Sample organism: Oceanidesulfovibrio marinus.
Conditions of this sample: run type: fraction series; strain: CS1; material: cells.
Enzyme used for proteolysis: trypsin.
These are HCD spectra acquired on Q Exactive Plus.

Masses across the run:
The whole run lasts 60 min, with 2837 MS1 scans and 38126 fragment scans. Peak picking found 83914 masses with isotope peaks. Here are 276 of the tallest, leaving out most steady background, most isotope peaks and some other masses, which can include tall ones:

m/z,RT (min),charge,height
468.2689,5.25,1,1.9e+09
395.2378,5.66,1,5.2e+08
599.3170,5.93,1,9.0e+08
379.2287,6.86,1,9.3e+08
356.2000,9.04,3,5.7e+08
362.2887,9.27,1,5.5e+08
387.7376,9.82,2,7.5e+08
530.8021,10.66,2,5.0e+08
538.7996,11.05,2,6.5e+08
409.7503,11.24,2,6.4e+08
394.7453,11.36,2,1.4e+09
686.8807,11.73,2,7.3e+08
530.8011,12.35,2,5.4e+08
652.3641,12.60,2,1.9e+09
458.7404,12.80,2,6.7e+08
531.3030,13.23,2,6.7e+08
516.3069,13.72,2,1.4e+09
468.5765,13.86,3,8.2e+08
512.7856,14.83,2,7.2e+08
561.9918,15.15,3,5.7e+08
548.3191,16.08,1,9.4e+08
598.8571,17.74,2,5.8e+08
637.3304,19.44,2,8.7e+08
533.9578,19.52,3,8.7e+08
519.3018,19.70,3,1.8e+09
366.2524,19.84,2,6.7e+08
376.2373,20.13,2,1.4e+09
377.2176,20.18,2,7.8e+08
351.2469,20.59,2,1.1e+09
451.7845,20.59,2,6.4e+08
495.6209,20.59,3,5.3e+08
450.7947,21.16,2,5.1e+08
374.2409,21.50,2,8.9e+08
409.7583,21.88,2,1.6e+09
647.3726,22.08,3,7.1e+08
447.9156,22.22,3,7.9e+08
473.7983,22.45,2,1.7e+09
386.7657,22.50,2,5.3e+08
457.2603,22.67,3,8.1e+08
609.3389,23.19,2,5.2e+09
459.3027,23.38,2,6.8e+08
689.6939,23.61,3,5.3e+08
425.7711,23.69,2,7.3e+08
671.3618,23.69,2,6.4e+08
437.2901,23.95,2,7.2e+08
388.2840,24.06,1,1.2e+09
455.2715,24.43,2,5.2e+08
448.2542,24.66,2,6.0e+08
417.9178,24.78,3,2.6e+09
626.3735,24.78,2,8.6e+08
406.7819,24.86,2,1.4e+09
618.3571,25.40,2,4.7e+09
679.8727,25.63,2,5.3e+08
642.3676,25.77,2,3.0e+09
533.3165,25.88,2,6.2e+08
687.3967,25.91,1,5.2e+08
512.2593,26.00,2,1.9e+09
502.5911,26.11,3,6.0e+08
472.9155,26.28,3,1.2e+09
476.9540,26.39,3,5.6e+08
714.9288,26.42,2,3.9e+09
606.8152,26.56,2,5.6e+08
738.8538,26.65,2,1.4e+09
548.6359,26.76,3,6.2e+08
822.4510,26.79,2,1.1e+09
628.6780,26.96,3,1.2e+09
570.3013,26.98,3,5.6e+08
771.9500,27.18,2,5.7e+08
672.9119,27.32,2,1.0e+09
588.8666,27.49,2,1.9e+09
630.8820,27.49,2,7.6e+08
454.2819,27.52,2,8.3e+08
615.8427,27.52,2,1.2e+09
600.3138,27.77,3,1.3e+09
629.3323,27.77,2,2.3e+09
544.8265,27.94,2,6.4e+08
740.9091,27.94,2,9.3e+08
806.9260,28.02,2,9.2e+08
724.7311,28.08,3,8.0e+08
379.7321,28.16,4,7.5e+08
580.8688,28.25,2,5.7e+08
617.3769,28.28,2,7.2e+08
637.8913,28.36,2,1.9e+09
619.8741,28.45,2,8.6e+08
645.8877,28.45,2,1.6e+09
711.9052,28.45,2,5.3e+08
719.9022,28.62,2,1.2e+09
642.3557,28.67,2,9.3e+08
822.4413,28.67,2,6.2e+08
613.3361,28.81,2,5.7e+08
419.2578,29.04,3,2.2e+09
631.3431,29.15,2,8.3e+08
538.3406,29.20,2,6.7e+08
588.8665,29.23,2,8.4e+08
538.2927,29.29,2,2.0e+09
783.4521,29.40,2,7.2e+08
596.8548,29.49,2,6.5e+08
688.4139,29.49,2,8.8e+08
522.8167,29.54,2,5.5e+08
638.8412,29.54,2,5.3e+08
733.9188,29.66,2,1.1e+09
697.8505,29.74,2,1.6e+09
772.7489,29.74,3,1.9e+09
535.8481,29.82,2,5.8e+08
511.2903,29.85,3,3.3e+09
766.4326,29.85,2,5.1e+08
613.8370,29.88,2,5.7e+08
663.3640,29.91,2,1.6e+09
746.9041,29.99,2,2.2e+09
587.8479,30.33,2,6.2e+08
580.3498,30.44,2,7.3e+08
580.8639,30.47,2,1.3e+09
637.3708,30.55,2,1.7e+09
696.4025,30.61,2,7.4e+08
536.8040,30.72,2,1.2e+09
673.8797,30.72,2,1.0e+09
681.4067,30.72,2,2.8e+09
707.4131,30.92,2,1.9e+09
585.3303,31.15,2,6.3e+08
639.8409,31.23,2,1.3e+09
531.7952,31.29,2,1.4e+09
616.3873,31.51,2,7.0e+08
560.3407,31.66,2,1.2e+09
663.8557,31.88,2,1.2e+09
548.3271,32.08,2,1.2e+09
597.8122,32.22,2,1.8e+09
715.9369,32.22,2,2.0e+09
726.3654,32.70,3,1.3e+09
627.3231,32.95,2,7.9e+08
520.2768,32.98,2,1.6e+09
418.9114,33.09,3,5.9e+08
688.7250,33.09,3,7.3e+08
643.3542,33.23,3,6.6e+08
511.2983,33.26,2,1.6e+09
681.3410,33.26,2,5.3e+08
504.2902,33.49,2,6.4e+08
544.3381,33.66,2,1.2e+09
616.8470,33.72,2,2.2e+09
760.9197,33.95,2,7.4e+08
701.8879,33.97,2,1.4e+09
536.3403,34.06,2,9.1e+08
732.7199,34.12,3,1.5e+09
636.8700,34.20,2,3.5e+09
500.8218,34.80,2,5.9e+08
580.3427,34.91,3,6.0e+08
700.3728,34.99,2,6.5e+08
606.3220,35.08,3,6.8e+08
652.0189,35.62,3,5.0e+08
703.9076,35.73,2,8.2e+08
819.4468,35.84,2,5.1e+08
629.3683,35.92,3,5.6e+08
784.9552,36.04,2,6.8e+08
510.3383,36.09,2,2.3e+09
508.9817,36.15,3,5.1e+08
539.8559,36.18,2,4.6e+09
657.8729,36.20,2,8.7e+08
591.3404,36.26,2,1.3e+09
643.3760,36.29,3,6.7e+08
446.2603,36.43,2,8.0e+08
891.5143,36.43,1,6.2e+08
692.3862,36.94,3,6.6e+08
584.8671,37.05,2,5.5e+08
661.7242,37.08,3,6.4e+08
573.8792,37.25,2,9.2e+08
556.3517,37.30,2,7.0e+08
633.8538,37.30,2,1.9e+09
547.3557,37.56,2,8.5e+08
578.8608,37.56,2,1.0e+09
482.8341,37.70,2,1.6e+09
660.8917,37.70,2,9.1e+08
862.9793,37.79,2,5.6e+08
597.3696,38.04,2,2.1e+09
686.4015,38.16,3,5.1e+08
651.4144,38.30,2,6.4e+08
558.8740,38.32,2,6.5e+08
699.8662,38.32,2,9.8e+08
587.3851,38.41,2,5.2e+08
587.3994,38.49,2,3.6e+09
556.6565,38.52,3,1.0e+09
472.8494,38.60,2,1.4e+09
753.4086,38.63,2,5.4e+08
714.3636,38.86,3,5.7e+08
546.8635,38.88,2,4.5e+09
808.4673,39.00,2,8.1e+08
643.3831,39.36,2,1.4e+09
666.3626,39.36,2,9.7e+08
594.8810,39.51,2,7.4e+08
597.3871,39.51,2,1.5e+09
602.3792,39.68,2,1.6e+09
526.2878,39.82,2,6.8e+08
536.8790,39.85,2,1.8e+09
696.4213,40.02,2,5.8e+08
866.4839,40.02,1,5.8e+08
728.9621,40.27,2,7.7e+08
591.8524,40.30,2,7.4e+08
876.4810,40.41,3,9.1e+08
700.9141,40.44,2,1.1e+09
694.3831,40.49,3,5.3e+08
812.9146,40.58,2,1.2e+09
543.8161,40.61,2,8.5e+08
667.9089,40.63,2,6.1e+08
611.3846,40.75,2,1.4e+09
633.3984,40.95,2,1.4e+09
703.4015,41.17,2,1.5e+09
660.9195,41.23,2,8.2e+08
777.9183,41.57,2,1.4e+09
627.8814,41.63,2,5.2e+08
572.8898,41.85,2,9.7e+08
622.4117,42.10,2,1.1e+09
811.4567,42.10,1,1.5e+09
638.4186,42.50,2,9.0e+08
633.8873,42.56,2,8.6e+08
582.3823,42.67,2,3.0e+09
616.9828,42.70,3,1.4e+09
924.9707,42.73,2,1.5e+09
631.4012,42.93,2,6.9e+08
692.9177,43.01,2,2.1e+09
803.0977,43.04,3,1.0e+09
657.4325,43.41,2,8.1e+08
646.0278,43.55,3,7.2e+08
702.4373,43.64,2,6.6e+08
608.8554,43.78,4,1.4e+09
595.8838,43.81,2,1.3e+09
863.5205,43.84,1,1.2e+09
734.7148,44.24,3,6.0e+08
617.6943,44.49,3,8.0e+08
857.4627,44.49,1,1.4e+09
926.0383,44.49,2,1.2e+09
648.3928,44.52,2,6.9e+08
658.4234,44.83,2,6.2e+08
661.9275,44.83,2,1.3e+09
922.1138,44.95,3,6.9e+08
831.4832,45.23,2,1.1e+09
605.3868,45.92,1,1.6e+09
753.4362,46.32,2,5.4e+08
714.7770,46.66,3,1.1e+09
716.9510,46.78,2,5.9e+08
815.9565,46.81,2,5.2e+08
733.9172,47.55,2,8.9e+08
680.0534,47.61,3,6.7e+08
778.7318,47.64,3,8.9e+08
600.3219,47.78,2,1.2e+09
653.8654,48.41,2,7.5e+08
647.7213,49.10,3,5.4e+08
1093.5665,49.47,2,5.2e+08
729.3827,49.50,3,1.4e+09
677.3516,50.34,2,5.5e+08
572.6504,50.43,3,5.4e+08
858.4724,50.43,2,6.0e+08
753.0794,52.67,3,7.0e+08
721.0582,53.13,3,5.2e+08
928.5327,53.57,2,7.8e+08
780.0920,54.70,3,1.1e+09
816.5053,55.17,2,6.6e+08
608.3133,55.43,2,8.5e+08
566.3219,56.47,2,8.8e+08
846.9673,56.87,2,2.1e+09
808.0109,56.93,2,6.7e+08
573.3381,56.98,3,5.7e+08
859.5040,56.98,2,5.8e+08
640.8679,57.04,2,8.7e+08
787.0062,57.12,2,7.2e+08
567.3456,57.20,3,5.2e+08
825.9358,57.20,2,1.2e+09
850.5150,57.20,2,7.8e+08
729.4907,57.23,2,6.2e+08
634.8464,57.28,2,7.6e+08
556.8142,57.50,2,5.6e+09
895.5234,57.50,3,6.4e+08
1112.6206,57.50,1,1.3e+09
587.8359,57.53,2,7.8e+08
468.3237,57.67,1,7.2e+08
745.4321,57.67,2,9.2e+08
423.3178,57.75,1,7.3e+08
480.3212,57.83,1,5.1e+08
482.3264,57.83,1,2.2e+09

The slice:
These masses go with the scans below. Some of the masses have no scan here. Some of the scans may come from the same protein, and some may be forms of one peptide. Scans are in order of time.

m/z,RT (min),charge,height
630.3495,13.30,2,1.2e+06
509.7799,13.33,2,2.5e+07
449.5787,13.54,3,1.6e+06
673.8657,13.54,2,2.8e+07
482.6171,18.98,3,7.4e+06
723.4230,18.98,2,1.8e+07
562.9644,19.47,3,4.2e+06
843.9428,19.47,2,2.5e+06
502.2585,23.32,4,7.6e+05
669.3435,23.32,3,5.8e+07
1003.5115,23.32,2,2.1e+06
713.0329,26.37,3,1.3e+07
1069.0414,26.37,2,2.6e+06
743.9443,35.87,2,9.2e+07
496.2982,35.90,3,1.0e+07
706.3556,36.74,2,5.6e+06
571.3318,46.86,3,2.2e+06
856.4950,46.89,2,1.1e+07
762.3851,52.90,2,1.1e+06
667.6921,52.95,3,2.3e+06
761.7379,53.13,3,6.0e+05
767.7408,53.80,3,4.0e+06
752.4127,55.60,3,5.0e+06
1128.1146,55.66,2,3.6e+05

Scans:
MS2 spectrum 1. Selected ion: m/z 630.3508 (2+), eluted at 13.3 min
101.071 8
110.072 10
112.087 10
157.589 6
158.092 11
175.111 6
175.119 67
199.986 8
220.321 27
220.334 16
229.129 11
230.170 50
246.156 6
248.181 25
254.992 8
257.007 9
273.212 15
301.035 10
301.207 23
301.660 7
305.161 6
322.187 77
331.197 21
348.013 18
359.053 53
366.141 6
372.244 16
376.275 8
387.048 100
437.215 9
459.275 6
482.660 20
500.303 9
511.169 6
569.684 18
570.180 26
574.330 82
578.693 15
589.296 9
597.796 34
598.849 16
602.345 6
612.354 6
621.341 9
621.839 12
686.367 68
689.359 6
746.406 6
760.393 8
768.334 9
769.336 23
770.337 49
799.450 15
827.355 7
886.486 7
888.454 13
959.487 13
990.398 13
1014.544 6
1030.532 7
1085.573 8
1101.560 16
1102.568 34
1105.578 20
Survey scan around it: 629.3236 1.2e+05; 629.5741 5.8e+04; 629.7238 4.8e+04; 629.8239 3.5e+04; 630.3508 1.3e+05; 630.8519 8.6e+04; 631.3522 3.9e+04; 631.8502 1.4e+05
Best hit: [TMT6plex]-AAQADLSQAR [0.99]
Source protein: ATP synthase subunit b (atpF, A0A6P1ZK33)
Assigned peaks: y1 at 175.119, y2 at 246.156, y5 at 574.330, y6 at 689.359, y7 at 760.393, y8 at 888.454, y9 at 959.487, b1 at 301.207, b2 at 372.244, b3 at 500.303, b5 at 686.367, b6 at 799.450, b7 at 886.486, b8 at 1014.544, b9 at 1085.573, y1-NH3 at 158.092, y2-NH3 at 229.129, a1 at 273.212, parent-H2O²⁺ at 621.341, parent-NH3²⁺ at 621.839, imm(Q) at 101.071, imm(R-NH3) at 112.087, intact tag at 230.170

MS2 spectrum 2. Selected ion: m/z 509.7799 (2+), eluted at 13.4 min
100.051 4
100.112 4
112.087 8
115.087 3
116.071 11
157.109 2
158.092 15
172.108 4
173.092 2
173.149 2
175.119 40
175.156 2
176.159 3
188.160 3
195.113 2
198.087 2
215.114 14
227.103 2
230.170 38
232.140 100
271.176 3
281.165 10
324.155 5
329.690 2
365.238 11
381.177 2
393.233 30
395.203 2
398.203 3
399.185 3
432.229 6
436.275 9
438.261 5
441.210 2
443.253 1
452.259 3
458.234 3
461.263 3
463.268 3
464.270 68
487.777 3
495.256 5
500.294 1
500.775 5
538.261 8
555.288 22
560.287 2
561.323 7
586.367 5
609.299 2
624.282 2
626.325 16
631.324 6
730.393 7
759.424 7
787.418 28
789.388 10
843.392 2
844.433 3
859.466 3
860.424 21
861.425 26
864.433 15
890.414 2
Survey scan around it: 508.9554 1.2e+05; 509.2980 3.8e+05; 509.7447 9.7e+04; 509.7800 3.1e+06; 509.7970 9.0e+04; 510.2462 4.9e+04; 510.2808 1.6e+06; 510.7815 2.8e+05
Best hit: [TMT6plex]-YAPPEGR [0.98]
Source protein: GNAT family N-acetyltransferase (E8L03_04175, A0ABX6NDN0)
Assigned peaks: y1 at 175.119, y2 at 232.140, y4 at 458.234, y5 at 555.288, y6 at 626.325, b1 at 393.233, b2 at 464.270, b3 at 561.323, b5 at 787.418, b6 at 844.433, y1-H2O at 157.109, y1-NH3 at 158.092, y2-NH3 at 215.114, y4-NH3 at 441.210, y5-NH3 at 538.261, y6-NH3 at 609.299, a1 at 365.238, a2 at 436.275, a5 at 759.424, parent-H2O²⁺ at 500.775, int. PP at 195.113, int. PE at 227.103, int. PPE at 324.155, int. PPEG at 381.177, imm(R-NH3) at 112.087, intact tag at 230.170

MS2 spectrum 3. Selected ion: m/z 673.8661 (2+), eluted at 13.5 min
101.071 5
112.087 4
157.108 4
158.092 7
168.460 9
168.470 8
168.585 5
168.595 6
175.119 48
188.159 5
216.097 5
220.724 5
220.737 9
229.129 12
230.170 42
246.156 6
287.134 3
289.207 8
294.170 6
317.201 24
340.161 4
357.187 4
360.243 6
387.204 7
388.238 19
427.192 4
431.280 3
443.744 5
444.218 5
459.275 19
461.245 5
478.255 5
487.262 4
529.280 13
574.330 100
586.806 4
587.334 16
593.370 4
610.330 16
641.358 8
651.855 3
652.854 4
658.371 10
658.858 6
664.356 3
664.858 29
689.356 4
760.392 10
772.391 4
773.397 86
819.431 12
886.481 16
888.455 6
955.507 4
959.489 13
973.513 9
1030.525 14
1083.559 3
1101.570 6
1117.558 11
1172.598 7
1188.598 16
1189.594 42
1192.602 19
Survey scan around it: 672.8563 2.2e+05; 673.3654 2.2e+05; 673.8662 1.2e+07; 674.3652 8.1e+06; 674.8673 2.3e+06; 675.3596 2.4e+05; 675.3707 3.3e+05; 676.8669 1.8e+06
Relative to scan 1, this peptide measures about 87.03 Da heavier. The peaks in common include that scan's y1, y2, y5, y6, y7, y8 and y9. Moved by the same mass: scan 1's b1 to 388.238 (b2 here), b2 to 459.275 (b3 here), b3 to 587.334 (b4 here), b5 to 773.397 (b6 here), b6 to 886.481 (b7 here).
Best hit: [TMT6plex]-SAAQADLSQAR [0.99]
Source protein: ATP synthase subunit b (atpF, A0A6P1ZK33)
Assigned peaks: y1 at 175.119, y2 at 246.156, y4 at 461.245, y5 at 574.330, y6 at 689.356, y7 at 760.392, y8 at 888.455, y9 at 959.489, y10 at 1030.525, b1 at 317.201, b2 at 388.238, b3 at 459.275, b4 at 587.334, b5 at 658.371, b6 at 773.397, b7 at 886.481, b8 at 973.513, b9 at 1101.570, b10 at 1172.598, y1-H2O at 157.108, y1-NH3 at 158.092, y2-NH3 at 229.129, y3-NH3 at 357.187, y4-NH3 at 444.218, b8-H2O at 955.507, b9-H2O at 1083.559, a1 at 289.207, a2 at 360.243, a3 at 431.280, parent-H2O²⁺ at 664.858, int. SQ at 216.097, int. SQA at 287.134, imm(Q) at 101.071, imm(R-NH3) at 112.087, intact tag at 230.170

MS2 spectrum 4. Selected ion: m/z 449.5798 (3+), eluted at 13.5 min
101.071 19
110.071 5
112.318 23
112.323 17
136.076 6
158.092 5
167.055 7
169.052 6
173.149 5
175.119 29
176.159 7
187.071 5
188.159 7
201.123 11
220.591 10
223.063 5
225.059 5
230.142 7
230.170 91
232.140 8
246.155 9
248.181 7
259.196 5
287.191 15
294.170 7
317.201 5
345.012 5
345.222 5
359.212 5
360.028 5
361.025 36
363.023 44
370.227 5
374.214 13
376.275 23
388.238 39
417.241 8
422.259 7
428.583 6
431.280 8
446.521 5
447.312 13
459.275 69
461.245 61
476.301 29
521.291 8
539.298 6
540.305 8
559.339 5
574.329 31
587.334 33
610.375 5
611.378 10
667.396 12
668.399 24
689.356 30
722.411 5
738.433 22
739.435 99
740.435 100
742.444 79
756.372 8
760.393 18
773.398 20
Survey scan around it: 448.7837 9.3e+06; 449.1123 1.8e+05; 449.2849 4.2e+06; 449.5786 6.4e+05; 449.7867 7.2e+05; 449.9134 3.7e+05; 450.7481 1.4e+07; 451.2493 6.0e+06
The same neutral mass as scan 3, in a different charge state and at about the same time. Recurring here: scan 3's b4, b6, y1, y2, y4, y5, y6 and y7.
Best hit: [TMT6plex]-SAAQADLSQAR [0.99]
Source protein: ATP synthase subunit b (atpF, A0A6P1ZK33)
Assigned peaks: y1 at 175.119, y2 at 246.155, y3 at 374.214, y4 at 461.245, y5 at 574.329, y6 at 689.356, y7 at 760.393, b1 at 317.201, b2 at 388.238, b3 at 459.275, b4 at 587.334, b6 at 773.398, y1-NH3 at 158.092, b2-H2O at 370.227, b6-NH3 at 756.372, a3 at 431.280, a4 at 559.339, imm(Q) at 101.071, intact tag at 230.170

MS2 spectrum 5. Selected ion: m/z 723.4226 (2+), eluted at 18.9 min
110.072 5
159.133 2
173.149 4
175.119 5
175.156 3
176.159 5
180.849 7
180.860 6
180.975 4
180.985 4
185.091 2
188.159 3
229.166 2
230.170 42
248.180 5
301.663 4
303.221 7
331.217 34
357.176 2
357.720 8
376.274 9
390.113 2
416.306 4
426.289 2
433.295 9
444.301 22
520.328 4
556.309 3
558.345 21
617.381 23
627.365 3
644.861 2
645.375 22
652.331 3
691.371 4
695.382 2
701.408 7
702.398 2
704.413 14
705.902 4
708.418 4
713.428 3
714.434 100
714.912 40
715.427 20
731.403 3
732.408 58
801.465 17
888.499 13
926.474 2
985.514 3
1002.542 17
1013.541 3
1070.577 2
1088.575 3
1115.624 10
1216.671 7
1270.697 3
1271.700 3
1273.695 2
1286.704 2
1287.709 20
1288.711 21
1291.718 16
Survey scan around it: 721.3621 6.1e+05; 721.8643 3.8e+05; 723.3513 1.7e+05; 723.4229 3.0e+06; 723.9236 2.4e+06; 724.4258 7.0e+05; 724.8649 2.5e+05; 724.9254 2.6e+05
Best hit: [TMT6plex]-TLNSSPPSGK[TMT6plex] [0.99]
Source protein: Uncharacterized protein (DQK91_06725, A0A6P1ZM10)
Assigned peaks: y1 at 376.274, y2 at 433.295, y3 at 520.328, y4 at 617.381, y5 at 714.434, y5²⁺ at 357.720, y6 at 801.465, y7 at 888.499, y8 at 1002.542, y9 at 1115.624, b1 at 331.217, b2 at 444.301, b3 at 558.345, b4 at 645.375, b5 at 732.408, b8 at 1013.541, y8-NH3 at 985.514, b2-H2O at 426.289, b4-H2O at 627.365, a1 at 303.221, a2 at 416.306, a5 at 704.413, parent-NH3²⁺ at 714.912, int. SP at 185.091, intact tag at 230.170

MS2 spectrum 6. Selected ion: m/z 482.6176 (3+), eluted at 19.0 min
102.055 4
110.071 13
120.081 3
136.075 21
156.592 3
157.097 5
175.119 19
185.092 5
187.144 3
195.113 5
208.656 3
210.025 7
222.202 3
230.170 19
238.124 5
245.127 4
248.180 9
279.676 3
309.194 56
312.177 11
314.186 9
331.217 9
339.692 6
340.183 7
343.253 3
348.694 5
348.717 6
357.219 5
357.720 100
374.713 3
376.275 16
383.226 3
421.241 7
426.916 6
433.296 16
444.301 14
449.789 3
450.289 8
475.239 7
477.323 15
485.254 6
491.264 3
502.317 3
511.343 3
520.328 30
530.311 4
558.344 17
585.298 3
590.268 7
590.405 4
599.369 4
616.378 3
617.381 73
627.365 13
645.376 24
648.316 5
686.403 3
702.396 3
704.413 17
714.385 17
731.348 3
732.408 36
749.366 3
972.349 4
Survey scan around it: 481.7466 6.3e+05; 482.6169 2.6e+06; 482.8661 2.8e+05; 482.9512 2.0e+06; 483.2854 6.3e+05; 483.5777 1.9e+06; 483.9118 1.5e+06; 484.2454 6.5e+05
The same neutral mass as scan 5, in a different charge state and at about the same time. Recurring here: that scan's b3, b4, b5, y1, y2, y3, y4 and y5²⁺.
Best hit: [TMT6plex]-TLNSSPPSGK[TMT6plex] [0.99]
Source protein: Uncharacterized protein (DQK91_06725, A0A6P1ZM10)
Assigned peaks: y1 at 376.275, y2 at 433.296, y3 at 520.328, y4 at 617.381, y4²⁺ at 309.194, y5²⁺ at 357.720, b1 at 331.217, b2 at 444.301, b3 at 558.344, b4 at 645.376, b5 at 732.408, y3-H2O at 502.317, y4-H2O at 599.369, y5-H2O²⁺ at 348.717, b4-H2O at 627.365, a5 at 704.413, int. SP-CO at 157.097, int. SP at 185.092, int. PP at 195.113, intact tag at 230.170

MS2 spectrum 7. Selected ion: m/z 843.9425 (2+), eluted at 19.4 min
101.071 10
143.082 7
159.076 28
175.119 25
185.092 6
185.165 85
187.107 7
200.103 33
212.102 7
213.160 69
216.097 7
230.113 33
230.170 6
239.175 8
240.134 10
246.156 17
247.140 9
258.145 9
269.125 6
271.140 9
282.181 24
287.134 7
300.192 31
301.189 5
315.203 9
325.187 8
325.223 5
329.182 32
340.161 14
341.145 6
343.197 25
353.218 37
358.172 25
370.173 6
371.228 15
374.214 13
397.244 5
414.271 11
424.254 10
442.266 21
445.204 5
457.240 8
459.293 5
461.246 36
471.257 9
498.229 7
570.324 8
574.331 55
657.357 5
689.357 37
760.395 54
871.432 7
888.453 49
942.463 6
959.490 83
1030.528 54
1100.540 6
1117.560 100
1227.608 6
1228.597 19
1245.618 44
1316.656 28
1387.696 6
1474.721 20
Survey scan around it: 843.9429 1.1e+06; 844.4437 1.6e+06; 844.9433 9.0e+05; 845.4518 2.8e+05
Relative to scan 3, the neutral mass is about 340.15 Da heavier. Shared peaks include that scan's y2, y4, y5, y6, y7, y8, y9 and y10. Shifted by that mass: scan 3's b1 to 657.357 (b7 here).
Best hit: IVSAAQSAAQADLSQAR [0.99]
Source protein: ATP synthase subunit b (atpF, A0A6P1ZK33)
Assigned peaks: y1 at 175.119, y2 at 246.156, y3 at 374.214, y4 at 461.246, y5 at 574.331, y6 at 689.357, y7 at 760.395, y8 at 888.453, y9 at 959.490, y10 at 1030.528, y11 at 1117.560, y12 at 1245.618, y13 at 1316.656, y14 at 1387.696, y15 at 1474.721, b2 at 213.160, b3 at 300.192, b4 at 371.228, b5 at 442.266, b6 at 570.324, b7 at 657.357, y8-NH3 at 871.432, y9-NH3 at 942.463, y11-NH3 at 1100.540, y12-H2O at 1227.608, y12-NH3 at 1228.597, b3-H2O at 282.181, b4-H2O at 353.218, b5-H2O at 424.254, a2 at 185.165, a5 at 414.271, int. AA at 143.082, int. SA at 159.076, int. VS at 187.107, int. AQ at 200.103, int. SAA-H2O at 212.102, int. QS at 216.097, int. SAA at 230.113, int. VSA-H2O at 240.134, int. VSA at 258.145, int. AQS-H2O at 269.125, int. AAQ at 271.140, int. AQS at 287.134, int. LSQ at 329.182, int. SAAQ at 358.172, imm(Q) at 101.071

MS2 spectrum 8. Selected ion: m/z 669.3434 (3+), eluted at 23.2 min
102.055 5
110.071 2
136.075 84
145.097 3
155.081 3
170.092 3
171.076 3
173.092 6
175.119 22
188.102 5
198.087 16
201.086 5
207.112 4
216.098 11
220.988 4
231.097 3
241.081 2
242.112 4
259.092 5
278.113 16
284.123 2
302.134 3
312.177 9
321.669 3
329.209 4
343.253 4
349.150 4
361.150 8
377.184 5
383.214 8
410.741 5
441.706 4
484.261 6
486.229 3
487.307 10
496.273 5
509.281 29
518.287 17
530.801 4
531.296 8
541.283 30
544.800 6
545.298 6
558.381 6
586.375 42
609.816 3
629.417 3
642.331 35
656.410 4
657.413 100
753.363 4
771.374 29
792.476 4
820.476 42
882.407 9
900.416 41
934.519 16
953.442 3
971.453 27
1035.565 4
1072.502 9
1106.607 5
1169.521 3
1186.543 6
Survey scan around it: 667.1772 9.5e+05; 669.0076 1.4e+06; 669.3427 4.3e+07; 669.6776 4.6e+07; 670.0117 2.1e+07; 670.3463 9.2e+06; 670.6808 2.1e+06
Best hit: [TMT6plex]-LSGVAYNTAEETGTAHR [0.99]
Source protein: Alanine--tRNA ligase (alaS, A0ABX6NMT4)
Assigned peaks: y1 at 175.119, y2 at 312.177, y3 at 383.214, y4 at 484.261, y5 at 541.283, y6 at 642.331, y6²⁺ at 321.669, y7 at 771.374, y8 at 900.416, y9 at 971.453, y9²⁺ at 486.229, y10 at 1072.502, y11 at 1186.543, b1 at 343.253, b3 at 487.307, b4 at 586.375, b5 at 657.413, b6 at 820.476, b7 at 934.519, b8 at 1035.565, b9 at 1106.607, y7-H2O at 753.363, y7-H2O²⁺ at 377.184, y8-H2O at 882.407, y8-H2O²⁺ at 441.706, y9-H2O at 953.442, y11-NH3 at 1169.521, a4 at 558.381, a5 at 629.417, a6 at 792.476, int. TA-CO at 145.097, int. TA-H2O at 155.081, int. TA at 173.092, int. NT-CO at 188.102, int. NT-H2O at 198.087, int. AE at 201.086, int. NT at 216.098, int. ET at 231.097, int. EE-H2O at 241.081, int. EE at 259.092, int. YN at 278.113, int. TAE-H2O at 284.123, int. TAE at 302.134, int. AYN at 349.150, imm(E) at 102.055, imm(H) at 110.071, imm(Y) at 136.075

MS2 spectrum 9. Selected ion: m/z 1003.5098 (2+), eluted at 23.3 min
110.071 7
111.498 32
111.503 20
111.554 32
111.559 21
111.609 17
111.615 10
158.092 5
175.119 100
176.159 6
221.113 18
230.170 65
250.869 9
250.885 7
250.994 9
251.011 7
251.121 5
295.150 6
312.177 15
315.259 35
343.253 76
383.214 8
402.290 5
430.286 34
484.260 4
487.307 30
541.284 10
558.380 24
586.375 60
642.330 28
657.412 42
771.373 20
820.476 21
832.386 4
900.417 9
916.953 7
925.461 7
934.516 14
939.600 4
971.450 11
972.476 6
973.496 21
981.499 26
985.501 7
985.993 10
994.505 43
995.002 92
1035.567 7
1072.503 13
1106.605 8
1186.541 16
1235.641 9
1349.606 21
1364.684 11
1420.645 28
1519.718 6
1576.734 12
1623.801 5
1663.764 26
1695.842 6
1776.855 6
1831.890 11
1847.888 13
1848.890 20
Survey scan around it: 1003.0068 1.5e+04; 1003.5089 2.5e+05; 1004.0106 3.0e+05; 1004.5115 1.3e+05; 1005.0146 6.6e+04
The same neutral mass as scan 8, in a different charge state and at about the same time. The peaks in common include scan 8's y4, y5, y6, y7, y8, y9, y10 and y11.
Best hit: [TMT6plex]-LSGVAYNTAEETGTAHR [0.99]
Source protein: Alanine--tRNA ligase (alaS, A0ABX6NMT4)
Assigned peaks: y1 at 175.119, y2 at 312.177, y3 at 383.214, y4 at 484.260, y5 at 541.284, y6 at 642.330, y7 at 771.373, y8 at 900.417, y9 at 971.450, y10 at 1072.503, y11 at 1186.541, y12 at 1349.606, y13 at 1420.645, y14 at 1519.718, y15 at 1576.734, y16 at 1663.764, y16²⁺ at 832.386, b1 at 343.253, b2 at 430.286, b3 at 487.307, b4 at 586.375, b5 at 657.412, b6 at 820.476, b7 at 934.516, b8 at 1035.567, b9 at 1106.605, b10 at 1235.641, b11 at 1364.684, b14 at 1623.801, b16 at 1831.890, y1-NH3 at 158.092, y2-NH3 at 295.150, a1 at 315.259, a2 at 402.290, a4 at 558.380, parent-H2O²⁺ at 994.505, parent-NH3²⁺ at 995.002, imm(H) at 110.071, intact tag at 230.170

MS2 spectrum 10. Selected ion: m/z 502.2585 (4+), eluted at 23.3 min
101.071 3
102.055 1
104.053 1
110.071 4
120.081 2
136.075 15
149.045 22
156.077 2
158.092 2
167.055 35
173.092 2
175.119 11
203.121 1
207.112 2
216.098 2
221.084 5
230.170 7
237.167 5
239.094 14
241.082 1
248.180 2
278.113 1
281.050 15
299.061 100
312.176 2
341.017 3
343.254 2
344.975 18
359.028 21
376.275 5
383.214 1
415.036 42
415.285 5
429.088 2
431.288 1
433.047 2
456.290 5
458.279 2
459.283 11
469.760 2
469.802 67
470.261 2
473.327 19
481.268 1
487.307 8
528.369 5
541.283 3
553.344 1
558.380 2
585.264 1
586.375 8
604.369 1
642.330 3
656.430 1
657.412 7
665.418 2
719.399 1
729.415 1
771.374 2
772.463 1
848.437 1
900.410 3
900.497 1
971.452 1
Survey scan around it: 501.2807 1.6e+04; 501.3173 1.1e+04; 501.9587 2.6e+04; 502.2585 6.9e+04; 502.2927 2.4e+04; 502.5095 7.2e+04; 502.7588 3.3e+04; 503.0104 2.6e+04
Same neutral mass as scan 9, at another charge and at about the same time. The peaks in common include scan 9's y1, y2, y3, y5, y6, y7, y8 and y9.
Best hit: [TMT6plex]-LSGVAYNTAEETGTAHR [0.90]
Source protein: Alanine--tRNA ligase (alaS, A0ABX6NMT4)
Assigned peaks: y1 at 175.119, y2 at 312.176, y3 at 383.214, y5 at 541.283, y6 at 642.330, y7 at 771.374, y8 at 900.410, y9 at 971.452, b1 at 343.254, b3 at 487.307, b4 at 586.375, b5 at 657.412, y1-NH3 at 158.092, y11-NH3²⁺ at 585.264, a4 at 558.380, imm(E) at 102.055, imm(H) at 110.071, imm(Y) at 136.075, intact tag at 230.170

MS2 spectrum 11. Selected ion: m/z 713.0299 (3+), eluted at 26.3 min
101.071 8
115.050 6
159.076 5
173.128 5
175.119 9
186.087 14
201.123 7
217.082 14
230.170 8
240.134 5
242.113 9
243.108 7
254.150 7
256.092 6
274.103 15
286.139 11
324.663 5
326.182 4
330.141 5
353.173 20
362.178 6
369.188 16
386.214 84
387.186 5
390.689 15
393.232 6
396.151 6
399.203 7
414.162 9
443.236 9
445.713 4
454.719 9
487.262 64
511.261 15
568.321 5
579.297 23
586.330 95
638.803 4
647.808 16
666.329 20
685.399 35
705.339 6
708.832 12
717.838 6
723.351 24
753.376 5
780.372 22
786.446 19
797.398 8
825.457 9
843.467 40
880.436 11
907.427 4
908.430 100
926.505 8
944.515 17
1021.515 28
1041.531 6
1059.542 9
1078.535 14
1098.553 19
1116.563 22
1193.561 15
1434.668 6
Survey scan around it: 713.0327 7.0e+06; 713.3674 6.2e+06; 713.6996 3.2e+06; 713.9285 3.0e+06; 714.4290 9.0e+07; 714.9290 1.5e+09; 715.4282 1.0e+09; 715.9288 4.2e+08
Best hit: [TMT6plex]-YGESGGQLGDTGTVVTPGGR [0.99]
Source protein: Alanine--tRNA ligase (alaS, A0ABX6NMT4)
Assigned peaks: y1 at 175.119, y4 at 386.214, y5 at 487.262, y6 at 586.330, y7 at 685.399, y8 at 786.446, y9 at 843.467, y10 at 944.515, y11 at 1059.542, y12 at 1116.563, b1 at 393.232, b3 at 579.297, b4 at 666.329, b5 at 723.351, b6 at 780.372, b7 at 908.430, b8 at 1021.515, b9 at 1078.535, b10 at 1193.561, y4-NH3 at 369.188, y6-H2O at 568.321, y9-H2O at 825.457, y10-H2O at 926.505, y11-H2O at 1041.531, y12-H2O at 1098.553, b5-H2O at 705.339, b13-H2O at 1434.668, a7 at 880.436, int. GG at 115.050, int. TG at 159.076, int. TV-CO at 173.128, int. GQ at 186.087, int. TV at 201.123, int. ES at 217.082, int. GGQ at 243.108, int. GES-H2O at 256.092, int. GES at 274.103, int. LGD at 286.139, int. SGGQ at 330.141, int. LGDT at 387.186, imm(Q) at 101.071, intact tag at 230.170

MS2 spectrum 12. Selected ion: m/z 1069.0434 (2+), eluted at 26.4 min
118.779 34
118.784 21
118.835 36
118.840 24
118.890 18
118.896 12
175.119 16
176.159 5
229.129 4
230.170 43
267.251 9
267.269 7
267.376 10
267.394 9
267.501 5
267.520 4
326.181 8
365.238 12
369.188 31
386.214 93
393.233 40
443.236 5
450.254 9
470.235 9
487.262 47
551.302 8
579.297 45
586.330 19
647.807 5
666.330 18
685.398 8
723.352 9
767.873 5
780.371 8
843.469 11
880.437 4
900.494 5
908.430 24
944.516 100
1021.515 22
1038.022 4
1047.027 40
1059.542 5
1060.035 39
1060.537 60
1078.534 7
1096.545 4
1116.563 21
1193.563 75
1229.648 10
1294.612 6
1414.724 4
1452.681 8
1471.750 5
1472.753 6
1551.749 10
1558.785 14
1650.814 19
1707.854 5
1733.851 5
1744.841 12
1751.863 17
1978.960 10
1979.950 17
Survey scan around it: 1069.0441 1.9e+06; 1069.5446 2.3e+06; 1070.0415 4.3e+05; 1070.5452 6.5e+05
Same neutral mass as scan 11, in a different charge state and at about the same time. Recurring here: scan 11's y4, y5, y6, y7, y9, y10, y11 and y12.
Best hit: [TMT6plex]-YGESGGQLGDTGTVVTPGGR [0.99]
Source protein: Alanine--tRNA ligase (alaS, A0ABX6NMT4)
Assigned peaks: y1 at 175.119, y4 at 386.214, y5 at 487.262, y6 at 586.330, y7 at 685.398, y9 at 843.469, y10 at 944.516, y11 at 1059.542, y12 at 1116.563, y13 at 1229.648, y15 at 1414.724, y16 at 1471.750, y17 at 1558.785, y19 at 1744.841, b1 at 393.233, b2 at 450.254, b3 at 579.297, b4 at 666.330, b5 at 723.352, b6 at 780.371, b7 at 908.430, b8 at 1021.515, b9 at 1078.534, b10 at 1193.563, b11 at 1294.612, b13 at 1452.681, b14 at 1551.749, b15 at 1650.814, b16 at 1751.863, y4-NH3 at 369.188, y5-NH3 at 470.235, b16-H2O at 1733.851, a1 at 365.238, a3 at 551.302, a7 at 880.437, parent-H2O²⁺ at 1060.035, intact tag at 230.170, parent-H2O²⁺ iso1 at 1060.537, y16 iso1 at 1472.753

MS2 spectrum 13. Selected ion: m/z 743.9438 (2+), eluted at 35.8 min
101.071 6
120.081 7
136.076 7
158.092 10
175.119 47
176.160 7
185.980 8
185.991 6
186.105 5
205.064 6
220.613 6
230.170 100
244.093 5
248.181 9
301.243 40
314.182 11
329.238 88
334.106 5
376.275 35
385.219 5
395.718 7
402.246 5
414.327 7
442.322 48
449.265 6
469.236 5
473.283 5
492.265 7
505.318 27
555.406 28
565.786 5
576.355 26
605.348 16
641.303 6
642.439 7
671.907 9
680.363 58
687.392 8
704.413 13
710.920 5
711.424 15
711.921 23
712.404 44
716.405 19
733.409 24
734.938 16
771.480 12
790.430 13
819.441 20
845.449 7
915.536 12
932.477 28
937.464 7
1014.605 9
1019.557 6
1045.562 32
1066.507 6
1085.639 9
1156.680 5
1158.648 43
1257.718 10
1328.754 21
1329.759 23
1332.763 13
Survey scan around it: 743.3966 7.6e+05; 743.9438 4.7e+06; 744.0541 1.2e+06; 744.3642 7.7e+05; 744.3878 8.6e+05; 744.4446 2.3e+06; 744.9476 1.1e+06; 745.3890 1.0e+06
Best hit: [TMT6plex]-VILSESGVAAGVR [0.99]
Source protein: Alanine--tRNA ligase (alaS, A0ABX6NMT4)
Assigned peaks: y1 at 175.119, y4 at 402.246, y5 at 473.283, y8 at 716.405, y9 at 845.449, y10 at 932.477, y11 at 1045.562, y12 at 1158.648, b1 at 329.238, b2 at 442.322, b3 at 555.406, b4 at 642.439, b5 at 771.480, b7 at 915.536, b8 at 1014.605, b9 at 1085.639, b10 at 1156.680, y1-NH3 at 158.092, y3-NH3 at 314.182, y4-NH3 at 385.219, a1 at 301.243, a2 at 414.327, parent-H2O²⁺ at 734.938, intact tag at 230.170

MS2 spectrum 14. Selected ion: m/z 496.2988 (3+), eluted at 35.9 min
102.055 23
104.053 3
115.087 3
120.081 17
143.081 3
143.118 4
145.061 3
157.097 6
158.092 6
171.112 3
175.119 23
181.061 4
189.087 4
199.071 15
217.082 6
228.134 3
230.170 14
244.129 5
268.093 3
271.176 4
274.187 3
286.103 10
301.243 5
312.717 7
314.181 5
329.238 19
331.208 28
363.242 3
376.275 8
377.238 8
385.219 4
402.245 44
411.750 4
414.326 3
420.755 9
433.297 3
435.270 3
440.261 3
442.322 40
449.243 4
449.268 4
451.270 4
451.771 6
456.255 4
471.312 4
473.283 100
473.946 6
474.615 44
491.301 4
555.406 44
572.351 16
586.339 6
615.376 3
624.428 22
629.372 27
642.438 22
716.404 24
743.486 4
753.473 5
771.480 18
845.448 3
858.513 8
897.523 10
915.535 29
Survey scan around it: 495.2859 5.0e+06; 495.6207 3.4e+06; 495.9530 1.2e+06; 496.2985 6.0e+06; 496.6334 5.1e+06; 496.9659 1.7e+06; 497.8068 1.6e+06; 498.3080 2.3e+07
The same neutral mass as scan 13, at another charge and at about the same time. Shared peaks include scan 13's b4, b5, b7, y1, y4, y5, y8 and y9.
Best hit: [TMT6plex]-VILSESGVAAGVR [0.99]
Source protein: Alanine--tRNA ligase (alaS, A0ABX6NMT4)
Assigned peaks: y1 at 175.119, y2 at 274.187, y3 at 331.208, y4 at 402.245, y5 at 473.283, y6 at 572.351, y7 at 629.372, y8 at 716.404, y9 at 845.448, b1 at 329.238, b2 at 442.322, b3 at 555.406, b4 at 642.438, b5 at 771.480, b6 at 858.513, b7 at 915.535, y1-NH3 at 158.092, y3-NH3 at 314.181, y4-NH3 at 385.219, y5-NH3 at 456.255, b4-H2O at 624.428, b5-H2O at 753.473, b7-H2O at 897.523, a1 at 301.243, a2 at 414.326, a5 at 743.486, int. AA-CO at 115.087, int. AA at 143.081, int. VA-CO at 143.118, int. SG at 145.061, int. GV at 157.097, int. VA at 171.112, int. SE-CO at 189.087, int. SE-H2O at 199.071, int. SE at 217.082, int. GVA at 228.134, int. SGV at 244.129, imm(E) at 102.055, intact tag at 230.170

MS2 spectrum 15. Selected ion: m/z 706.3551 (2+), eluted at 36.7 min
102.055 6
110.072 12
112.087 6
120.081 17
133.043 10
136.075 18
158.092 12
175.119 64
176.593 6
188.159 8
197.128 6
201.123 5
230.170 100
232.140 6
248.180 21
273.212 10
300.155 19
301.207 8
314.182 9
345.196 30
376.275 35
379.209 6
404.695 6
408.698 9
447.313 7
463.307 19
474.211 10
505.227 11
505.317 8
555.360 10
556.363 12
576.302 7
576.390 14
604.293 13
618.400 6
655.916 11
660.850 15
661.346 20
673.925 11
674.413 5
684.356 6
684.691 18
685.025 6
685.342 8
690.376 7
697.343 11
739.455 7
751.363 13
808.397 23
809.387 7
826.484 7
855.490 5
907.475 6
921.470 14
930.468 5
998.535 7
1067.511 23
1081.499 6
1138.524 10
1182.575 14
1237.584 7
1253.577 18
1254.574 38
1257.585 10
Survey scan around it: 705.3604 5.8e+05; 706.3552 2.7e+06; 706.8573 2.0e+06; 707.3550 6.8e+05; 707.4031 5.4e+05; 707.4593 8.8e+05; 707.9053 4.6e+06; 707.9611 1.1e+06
Best hit: [TMT6plex]-DC[Carbamidomethyl]VFGLC[Carbamidomethyl]GVR [0.99]
Source protein: Flavodoxin family protein (DQK91_18370, A0A6P1ZCN4)
Assigned peaks: y1 at 175.119, y6 at 661.346, y8 at 907.475, y9 at 1067.511, b1 at 345.196, b2 at 505.227, b3 at 604.293, b4 at 751.363, b6 at 921.470, b7 at 1081.499, b8 at 1138.524, b9 at 1237.584, y1-NH3 at 158.092, y3-NH3 at 314.182, y4-NH3 at 474.211, a3 at 576.302, parent-H2O²⁺ at 697.343, imm(R-NH3) at 112.087, imm(F) at 120.081, imm(C(cam)) at 133.043, intact tag at 230.170

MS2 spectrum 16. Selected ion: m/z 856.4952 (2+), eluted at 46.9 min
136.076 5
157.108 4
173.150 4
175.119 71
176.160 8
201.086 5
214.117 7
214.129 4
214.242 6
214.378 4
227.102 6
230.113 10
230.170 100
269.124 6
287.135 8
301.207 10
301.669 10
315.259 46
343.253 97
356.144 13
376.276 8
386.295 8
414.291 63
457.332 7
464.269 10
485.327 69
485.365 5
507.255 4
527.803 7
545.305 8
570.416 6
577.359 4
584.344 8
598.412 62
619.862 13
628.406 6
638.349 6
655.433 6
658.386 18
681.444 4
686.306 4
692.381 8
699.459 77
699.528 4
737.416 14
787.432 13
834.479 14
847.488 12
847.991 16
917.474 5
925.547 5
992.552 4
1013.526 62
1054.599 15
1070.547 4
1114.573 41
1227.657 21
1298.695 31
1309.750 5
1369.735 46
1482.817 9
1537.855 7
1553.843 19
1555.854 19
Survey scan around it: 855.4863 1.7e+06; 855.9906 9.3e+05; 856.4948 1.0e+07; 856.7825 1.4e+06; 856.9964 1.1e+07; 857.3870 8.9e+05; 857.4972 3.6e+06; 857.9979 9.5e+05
Best hit: [TMT6plex]-IAALTPEEIAAVER [0.99]
Source protein: Alanine--tRNA ligase (alaS, A0ABX6NMT4)
Assigned peaks: y1 at 175.119, y5 at 545.305, y6 at 658.386, y7 at 787.432, y9 at 1013.526, y10 at 1114.573, y11 at 1227.657, y12 at 1298.695, y13 at 1369.735, b1 at 343.253, b2 at 414.291, b3 at 485.327, b4 at 598.412, b5 at 699.459, b7 at 925.547, b8 at 1054.599, b11 at 1309.750, b13 at 1537.855, y1-H2O at 157.108, y2-NH3 at 287.135, b5-H2O at 681.444, a1 at 315.259, a2 at 386.295, a3 at 457.332, a4 at 570.416, parent-H2O²⁺ at 847.488, int. PE at 227.102, int. PEE at 356.144, intact tag at 230.170, parent-H2O²⁺ iso1 at 847.991

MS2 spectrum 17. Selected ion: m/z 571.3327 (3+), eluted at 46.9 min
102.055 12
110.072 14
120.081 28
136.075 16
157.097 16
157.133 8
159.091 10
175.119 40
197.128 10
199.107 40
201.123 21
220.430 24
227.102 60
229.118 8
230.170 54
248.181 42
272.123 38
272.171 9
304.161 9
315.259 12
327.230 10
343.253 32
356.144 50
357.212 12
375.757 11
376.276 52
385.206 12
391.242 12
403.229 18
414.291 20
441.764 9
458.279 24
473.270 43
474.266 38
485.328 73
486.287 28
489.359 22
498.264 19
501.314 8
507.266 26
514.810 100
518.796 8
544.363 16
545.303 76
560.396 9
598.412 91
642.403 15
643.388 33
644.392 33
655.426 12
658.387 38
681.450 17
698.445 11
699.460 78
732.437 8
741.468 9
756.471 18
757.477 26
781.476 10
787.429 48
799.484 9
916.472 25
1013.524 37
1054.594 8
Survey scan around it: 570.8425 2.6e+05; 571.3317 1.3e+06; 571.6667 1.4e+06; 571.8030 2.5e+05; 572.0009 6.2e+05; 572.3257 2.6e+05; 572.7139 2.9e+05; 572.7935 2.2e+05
The same neutral mass as scan 16, at another charge and at about the same time. Recurring here: that scan's b4, b5, b8, y1, y5, y6, y7 and y9.
Best hit: [TMT6plex]-IAALTPEEIAAVER [0.99]
Source protein: Alanine--tRNA ligase (alaS, A0ABX6NMT4)
Assigned peaks: y1 at 175.119, y2 at 304.161, y3 at 403.229, y4 at 474.266, y5 at 545.303, y6 at 658.387, y7 at 787.429, y8 at 916.472, y9 at 1013.524, y9²⁺ at 507.266, b1 at 343.253, b2 at 414.291, b3 at 485.328, b4 at 598.412, b5 at 699.460, b8 at 1054.594, y9-H2O²⁺ at 498.264, b5-H2O at 681.450, a1 at 315.259, int. TP at 199.107, int. VE-CO at 201.123, int. PE at 227.102, int. VE at 229.118, int. PEE at 356.144, int. AALT at 357.212, int. EIAA at 385.206, imm(E) at 102.055, intact tag at 230.170

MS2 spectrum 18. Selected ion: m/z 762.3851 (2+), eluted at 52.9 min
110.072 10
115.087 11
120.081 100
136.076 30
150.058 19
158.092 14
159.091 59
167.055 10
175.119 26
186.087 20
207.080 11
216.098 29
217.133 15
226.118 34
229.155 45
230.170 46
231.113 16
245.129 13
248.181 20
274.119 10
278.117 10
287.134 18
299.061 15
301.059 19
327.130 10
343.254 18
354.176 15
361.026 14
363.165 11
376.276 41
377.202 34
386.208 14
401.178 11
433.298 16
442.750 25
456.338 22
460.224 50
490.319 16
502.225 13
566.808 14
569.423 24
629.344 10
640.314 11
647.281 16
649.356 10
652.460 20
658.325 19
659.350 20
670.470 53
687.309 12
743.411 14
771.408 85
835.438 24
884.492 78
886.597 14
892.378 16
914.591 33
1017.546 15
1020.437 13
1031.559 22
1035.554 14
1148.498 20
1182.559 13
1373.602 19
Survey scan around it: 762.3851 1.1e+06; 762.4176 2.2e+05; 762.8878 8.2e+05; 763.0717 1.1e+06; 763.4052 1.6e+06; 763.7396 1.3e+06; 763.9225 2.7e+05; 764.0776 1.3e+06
Best hit: [TMT6plex]-DDPTLLFTNAGM [0.99]
Source protein: Alanine--tRNA ligase (alaS, A0ABX6NMT4)
Assigned peaks: y1 at 150.058, y2 at 207.080, y3 at 278.117, b2 at 460.224, b4 at 658.325, b5 at 771.408, b6 at 884.492, b7 at 1031.559, b4-H2O at 640.314, a5 at 743.411, int. TNA at 287.134, int. FTN at 363.165, imm(F) at 120.081, intact tag at 230.170

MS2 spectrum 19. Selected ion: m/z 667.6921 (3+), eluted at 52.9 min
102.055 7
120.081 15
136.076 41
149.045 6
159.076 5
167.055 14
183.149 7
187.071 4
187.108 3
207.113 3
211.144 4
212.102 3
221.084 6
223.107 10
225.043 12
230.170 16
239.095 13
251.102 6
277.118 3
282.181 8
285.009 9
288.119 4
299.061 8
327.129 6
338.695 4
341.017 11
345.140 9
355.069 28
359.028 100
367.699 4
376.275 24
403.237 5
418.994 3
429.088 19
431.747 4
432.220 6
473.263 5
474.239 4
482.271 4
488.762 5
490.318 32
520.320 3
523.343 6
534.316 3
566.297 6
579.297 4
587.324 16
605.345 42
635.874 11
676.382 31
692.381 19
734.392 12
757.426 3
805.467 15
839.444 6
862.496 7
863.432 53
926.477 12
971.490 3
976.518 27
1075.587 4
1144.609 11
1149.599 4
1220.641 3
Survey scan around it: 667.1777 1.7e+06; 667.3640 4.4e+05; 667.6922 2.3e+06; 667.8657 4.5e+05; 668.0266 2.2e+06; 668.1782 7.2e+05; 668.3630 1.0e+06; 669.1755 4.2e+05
Best hit: none found

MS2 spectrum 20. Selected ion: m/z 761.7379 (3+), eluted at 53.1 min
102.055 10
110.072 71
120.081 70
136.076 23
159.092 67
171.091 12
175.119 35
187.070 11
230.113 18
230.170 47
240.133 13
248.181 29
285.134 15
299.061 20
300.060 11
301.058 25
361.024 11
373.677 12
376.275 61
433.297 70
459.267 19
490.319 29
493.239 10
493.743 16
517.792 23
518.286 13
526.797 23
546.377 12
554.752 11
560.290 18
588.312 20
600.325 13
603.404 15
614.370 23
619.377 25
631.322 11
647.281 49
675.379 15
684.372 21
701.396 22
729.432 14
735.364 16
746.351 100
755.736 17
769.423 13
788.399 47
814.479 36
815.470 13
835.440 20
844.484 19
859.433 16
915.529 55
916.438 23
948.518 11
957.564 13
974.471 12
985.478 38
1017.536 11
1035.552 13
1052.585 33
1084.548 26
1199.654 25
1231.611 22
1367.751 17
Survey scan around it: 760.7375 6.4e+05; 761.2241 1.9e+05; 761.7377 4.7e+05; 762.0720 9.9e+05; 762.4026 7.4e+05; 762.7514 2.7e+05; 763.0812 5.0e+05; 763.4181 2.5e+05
Best hit: [TMT6plex]-GSGEADLGS[Dehydrated]VFHTLLEQGVR [0.90]
Source protein: Alanine--tRNA ligase (alaS, A0ABX6NMT4)
Assigned peaks: y1 at 175.119, y4 at 459.267, y5 at 588.312, y6 at 701.396, y7 at 814.479, y8 at 915.529, y9 at 1052.585, y9²⁺ at 526.797, y10 at 1199.654, y10²⁺ at 600.325, y12 at 1367.751, y12²⁺ at 684.372, y14²⁺ at 769.423, b4 at 560.290, b5 at 631.322, b6 at 746.351, b7 at 859.433, b9 at 985.478, b10 at 1084.548, b11 at 1231.611, b13²⁺ at 735.364, y9-NH3 at 1035.552, y9-H2O²⁺ at 517.792, y9-NH3²⁺ at 518.286, y12-H2O²⁺ at 675.379, parent-H2O³⁺ at 755.736, int. GE at 187.070, int. LGS[Dehydrated] at 240.133, int. FH at 285.134, imm(E) at 102.055, imm(H) at 110.072, imm(F) at 120.081, intact tag at 230.170

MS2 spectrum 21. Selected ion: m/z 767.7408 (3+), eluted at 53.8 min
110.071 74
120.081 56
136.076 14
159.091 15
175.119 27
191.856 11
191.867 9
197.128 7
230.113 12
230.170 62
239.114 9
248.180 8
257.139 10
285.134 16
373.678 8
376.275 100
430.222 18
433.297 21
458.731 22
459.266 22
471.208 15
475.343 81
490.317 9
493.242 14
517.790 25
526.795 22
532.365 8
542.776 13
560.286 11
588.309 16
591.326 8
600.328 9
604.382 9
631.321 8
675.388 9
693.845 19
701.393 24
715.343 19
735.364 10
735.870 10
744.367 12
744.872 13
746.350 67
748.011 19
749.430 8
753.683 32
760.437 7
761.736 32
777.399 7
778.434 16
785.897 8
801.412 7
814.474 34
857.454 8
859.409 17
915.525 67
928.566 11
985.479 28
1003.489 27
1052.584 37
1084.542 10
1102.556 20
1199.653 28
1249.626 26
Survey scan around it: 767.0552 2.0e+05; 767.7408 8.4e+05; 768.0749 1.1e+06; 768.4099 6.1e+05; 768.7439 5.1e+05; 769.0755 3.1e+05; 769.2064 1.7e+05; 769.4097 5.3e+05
Relative to scan 20, the neutral mass is about 18.01 Da heavier. Shared peaks include that scan's y5, y6, y7, y8, y9, y9²⁺, y10 and y10²⁺. Moved by the same mass, divided by the ion's charge: that scan's b9 to 1003.489, b10 to 1102.556, b11 to 1249.626, b13²⁺ to 744.367, y14²⁺ to 778.434.
Best hit: [TMT6plex]-GSGEADLGSVFHTLLEQGVR [0.99]
Source protein: Alanine--tRNA ligase (alaS, A0ABX6NMT4)
Assigned peaks: y1 at 175.119, y4 at 459.266, y5 at 588.309, y6 at 701.393, y7 at 814.474, y8 at 915.525, y9 at 1052.584, y9²⁺ at 526.795, y10 at 1199.653, y10²⁺ at 600.328, y14²⁺ at 778.434, b4 at 560.286, b5 at 631.321, b6 at 746.350, b9 at 1003.489, b10 at 1102.556, b11 at 1249.626, b12²⁺ at 693.845, b13²⁺ at 744.367, b15²⁺ at 857.454, y9-H2O²⁺ at 517.790, y10-H2O²⁺ at 591.326, b9-H2O at 985.479, b10-H2O at 1084.542, b13-H2O²⁺ at 735.364, parent-H2O³⁺ at 761.736, int. HT at 239.114, int. FH-CO at 257.139, int. FH at 285.134, imm(H) at 110.071, imm(F) at 120.081, intact tag at 230.170, b13-H2O²⁺ iso1 at 735.870, b13²⁺ iso1 at 744.872

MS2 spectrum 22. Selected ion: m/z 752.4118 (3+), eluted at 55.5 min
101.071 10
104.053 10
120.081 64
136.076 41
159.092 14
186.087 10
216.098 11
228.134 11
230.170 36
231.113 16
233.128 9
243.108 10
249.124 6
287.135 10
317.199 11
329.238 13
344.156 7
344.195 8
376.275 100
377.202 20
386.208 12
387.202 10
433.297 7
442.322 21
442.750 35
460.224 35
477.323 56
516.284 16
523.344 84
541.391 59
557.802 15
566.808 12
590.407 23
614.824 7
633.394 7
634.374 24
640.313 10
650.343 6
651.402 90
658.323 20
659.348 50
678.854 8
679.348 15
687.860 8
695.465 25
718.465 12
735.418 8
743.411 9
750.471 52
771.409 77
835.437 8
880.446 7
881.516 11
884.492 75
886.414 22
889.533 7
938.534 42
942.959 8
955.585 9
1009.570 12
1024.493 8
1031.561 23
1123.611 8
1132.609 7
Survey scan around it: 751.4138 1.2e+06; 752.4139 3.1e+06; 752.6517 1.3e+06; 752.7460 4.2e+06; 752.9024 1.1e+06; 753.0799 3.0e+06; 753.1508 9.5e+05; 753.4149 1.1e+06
Relative to scan 18, this peptide measures about 731.46 Da heavier. Shared peaks include scan 18's b2, b4, b5, b6 and b7. Shifted by that mass: that scan's y1 to 881.516 (y5 here), y2 to 938.534 (y6 here), y3 to 1009.570 (y7 here).
Best hit: [TMT6plex]-DDPTLLFTNAGMVQFK[TMT6plex] [0.99]
Source protein: Alanine--tRNA ligase (alaS, A0ABX6NMT4)
Assigned peaks: y1 at 376.275, y2 at 523.344, y3 at 651.402, y4 at 750.471, y5 at 881.516, y6 at 938.534, y7 at 1009.570, y8 at 1123.611, b2 at 460.224, b4 at 658.323, b5 at 771.409, b6 at 884.492, b7 at 1031.561, b8 at 1132.609, y3-H2O at 633.394, y3-NH3 at 634.374, b4-H2O at 640.313, a1 at 317.199, a5 at 743.411, int. NA at 186.087, int. TN at 216.098, int. VQ at 228.134, int. FT-H2O at 231.113, int. NAG at 243.108, int. FT at 249.124, int. TNA at 287.135, int. TNAG at 344.156, imm(Q) at 101.071, imm(M) at 104.053, imm(F) at 120.081, intact tag at 230.170

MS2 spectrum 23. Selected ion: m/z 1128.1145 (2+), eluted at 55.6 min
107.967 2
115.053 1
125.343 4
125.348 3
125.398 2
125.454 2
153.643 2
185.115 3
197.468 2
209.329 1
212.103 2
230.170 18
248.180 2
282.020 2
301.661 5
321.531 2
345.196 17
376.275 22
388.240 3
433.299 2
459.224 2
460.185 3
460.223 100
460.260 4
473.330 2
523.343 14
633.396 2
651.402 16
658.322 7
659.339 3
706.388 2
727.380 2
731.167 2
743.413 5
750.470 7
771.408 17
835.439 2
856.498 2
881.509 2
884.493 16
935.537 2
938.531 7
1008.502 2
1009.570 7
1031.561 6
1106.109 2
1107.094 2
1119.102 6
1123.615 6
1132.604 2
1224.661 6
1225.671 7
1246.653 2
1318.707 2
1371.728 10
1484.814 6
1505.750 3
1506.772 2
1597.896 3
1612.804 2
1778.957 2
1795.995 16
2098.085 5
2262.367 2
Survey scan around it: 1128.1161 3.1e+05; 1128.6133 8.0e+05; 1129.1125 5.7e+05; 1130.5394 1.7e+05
Same neutral mass as scan 22, at another charge and at about the same time. Recurring here: that scan's y1, y2, y3, y4, y5, y6, y7 and y8.
Best hit: [TMT6plex]-DDPTLLFTNAGMVQFK[TMT6plex] [0.99]
Source protein: Alanine--tRNA ligase (alaS, A0ABX6NMT4)
Assigned peaks: y1 at 376.275, y2 at 523.343, y3 at 651.402, y4 at 750.470, y5 at 881.509, y6 at 938.531, y7 at 1009.570, y8 at 1123.615, y9 at 1224.661, y10 at 1371.728, y11 at 1484.814, y12 at 1597.896, y14 at 1795.995, b1 at 345.196, b2 at 460.223, b4 at 658.322, b5 at 771.408, b6 at 884.493, b7 at 1031.561, b8 at 1132.604, b9 at 1246.653, b12 at 1505.750, y14-NH3 at 1778.957, a5 at 743.413, a6 at 856.498, parent-H2O²⁺ at 1119.102, intact tag at 230.170, y9 iso1 at 1225.671

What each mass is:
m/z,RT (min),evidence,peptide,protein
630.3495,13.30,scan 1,[TMT6plex]-AAQADLSQAR,atpF
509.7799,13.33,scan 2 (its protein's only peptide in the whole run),[TMT6plex]-YAPPEGR,GNAT family N-acetyltransferase (A0ABX6NDN0) (rests on one peptide)
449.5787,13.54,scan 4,[TMT6plex]-SAAQADLSQAR,atpF
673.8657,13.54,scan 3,[TMT6plex]-SAAQADLSQAR,atpF
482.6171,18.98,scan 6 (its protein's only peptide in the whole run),[TMT6plex]-TLNSSPPSGK[TMT6plex],Uncharacterized protein (A0A6P1ZM10) (rests on one peptide)
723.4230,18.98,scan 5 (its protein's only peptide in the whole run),[TMT6plex]-TLNSSPPSGK[TMT6plex],Uncharacterized protein (A0A6P1ZM10) (rests on one peptide)
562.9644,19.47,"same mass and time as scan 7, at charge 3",IVSAAQSAAQADLSQAR,atpF
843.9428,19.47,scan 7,IVSAAQSAAQADLSQAR,atpF
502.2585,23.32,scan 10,[TMT6plex]-LSGVAYNTAEETGTAHR,alaS
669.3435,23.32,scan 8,[TMT6plex]-LSGVAYNTAEETGTAHR,alaS
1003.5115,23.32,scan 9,[TMT6plex]-LSGVAYNTAEETGTAHR,alaS
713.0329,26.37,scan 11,[TMT6plex]-YGESGGQLGDTGTVVTPGGR,alaS
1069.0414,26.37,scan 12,[TMT6plex]-YGESGGQLGDTGTVVTPGGR,alaS
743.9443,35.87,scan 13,[TMT6plex]-VILSESGVAAGVR,alaS
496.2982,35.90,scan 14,[TMT6plex]-VILSESGVAAGVR,alaS
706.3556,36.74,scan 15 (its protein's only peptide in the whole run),[TMT6plex]-DC[Carbamidomethyl]VFGLC[Carbamidomethyl]GVR,Flavodoxin family protein (A0A6P1ZCN4) (rests on one peptide)
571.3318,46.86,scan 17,[TMT6plex]-IAALTPEEIAAVER,alaS
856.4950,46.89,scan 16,[TMT6plex]-IAALTPEEIAAVER,alaS
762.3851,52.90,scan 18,[TMT6plex]-DDPTLLFTNAGM,alaS
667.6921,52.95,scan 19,unlabelled,-
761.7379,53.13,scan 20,[TMT6plex]-GSGEADLGS[Dehydrated]VFHTLLEQGVR,alaS
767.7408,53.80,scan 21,[TMT6plex]-GSGEADLGSVFHTLLEQGVR,alaS
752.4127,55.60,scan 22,[TMT6plex]-DDPTLLFTNAGMVQFK[TMT6plex],alaS
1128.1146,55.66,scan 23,[TMT6plex]-DDPTLLFTNAGMVQFK[TMT6plex],alaS

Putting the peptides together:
- Scans 1, 3, 4 and 7: 3 peptides of ATP synthase subunit b (atpF, A0A6P1ZK33). These scans cover residues 91-107 of its 138 residues.
- Scans 8, 9, 10, 11, 12, 13, 14, 16, 17, 18, 20, 21, 22 and 23: 7 peptides of Alanine--tRNA ligase (alaS, A0ABX6NMT4). These scans cover residues 34-49, 263-279, 443-462, 507-526, 610-623 and 690-702 of its 885 residues.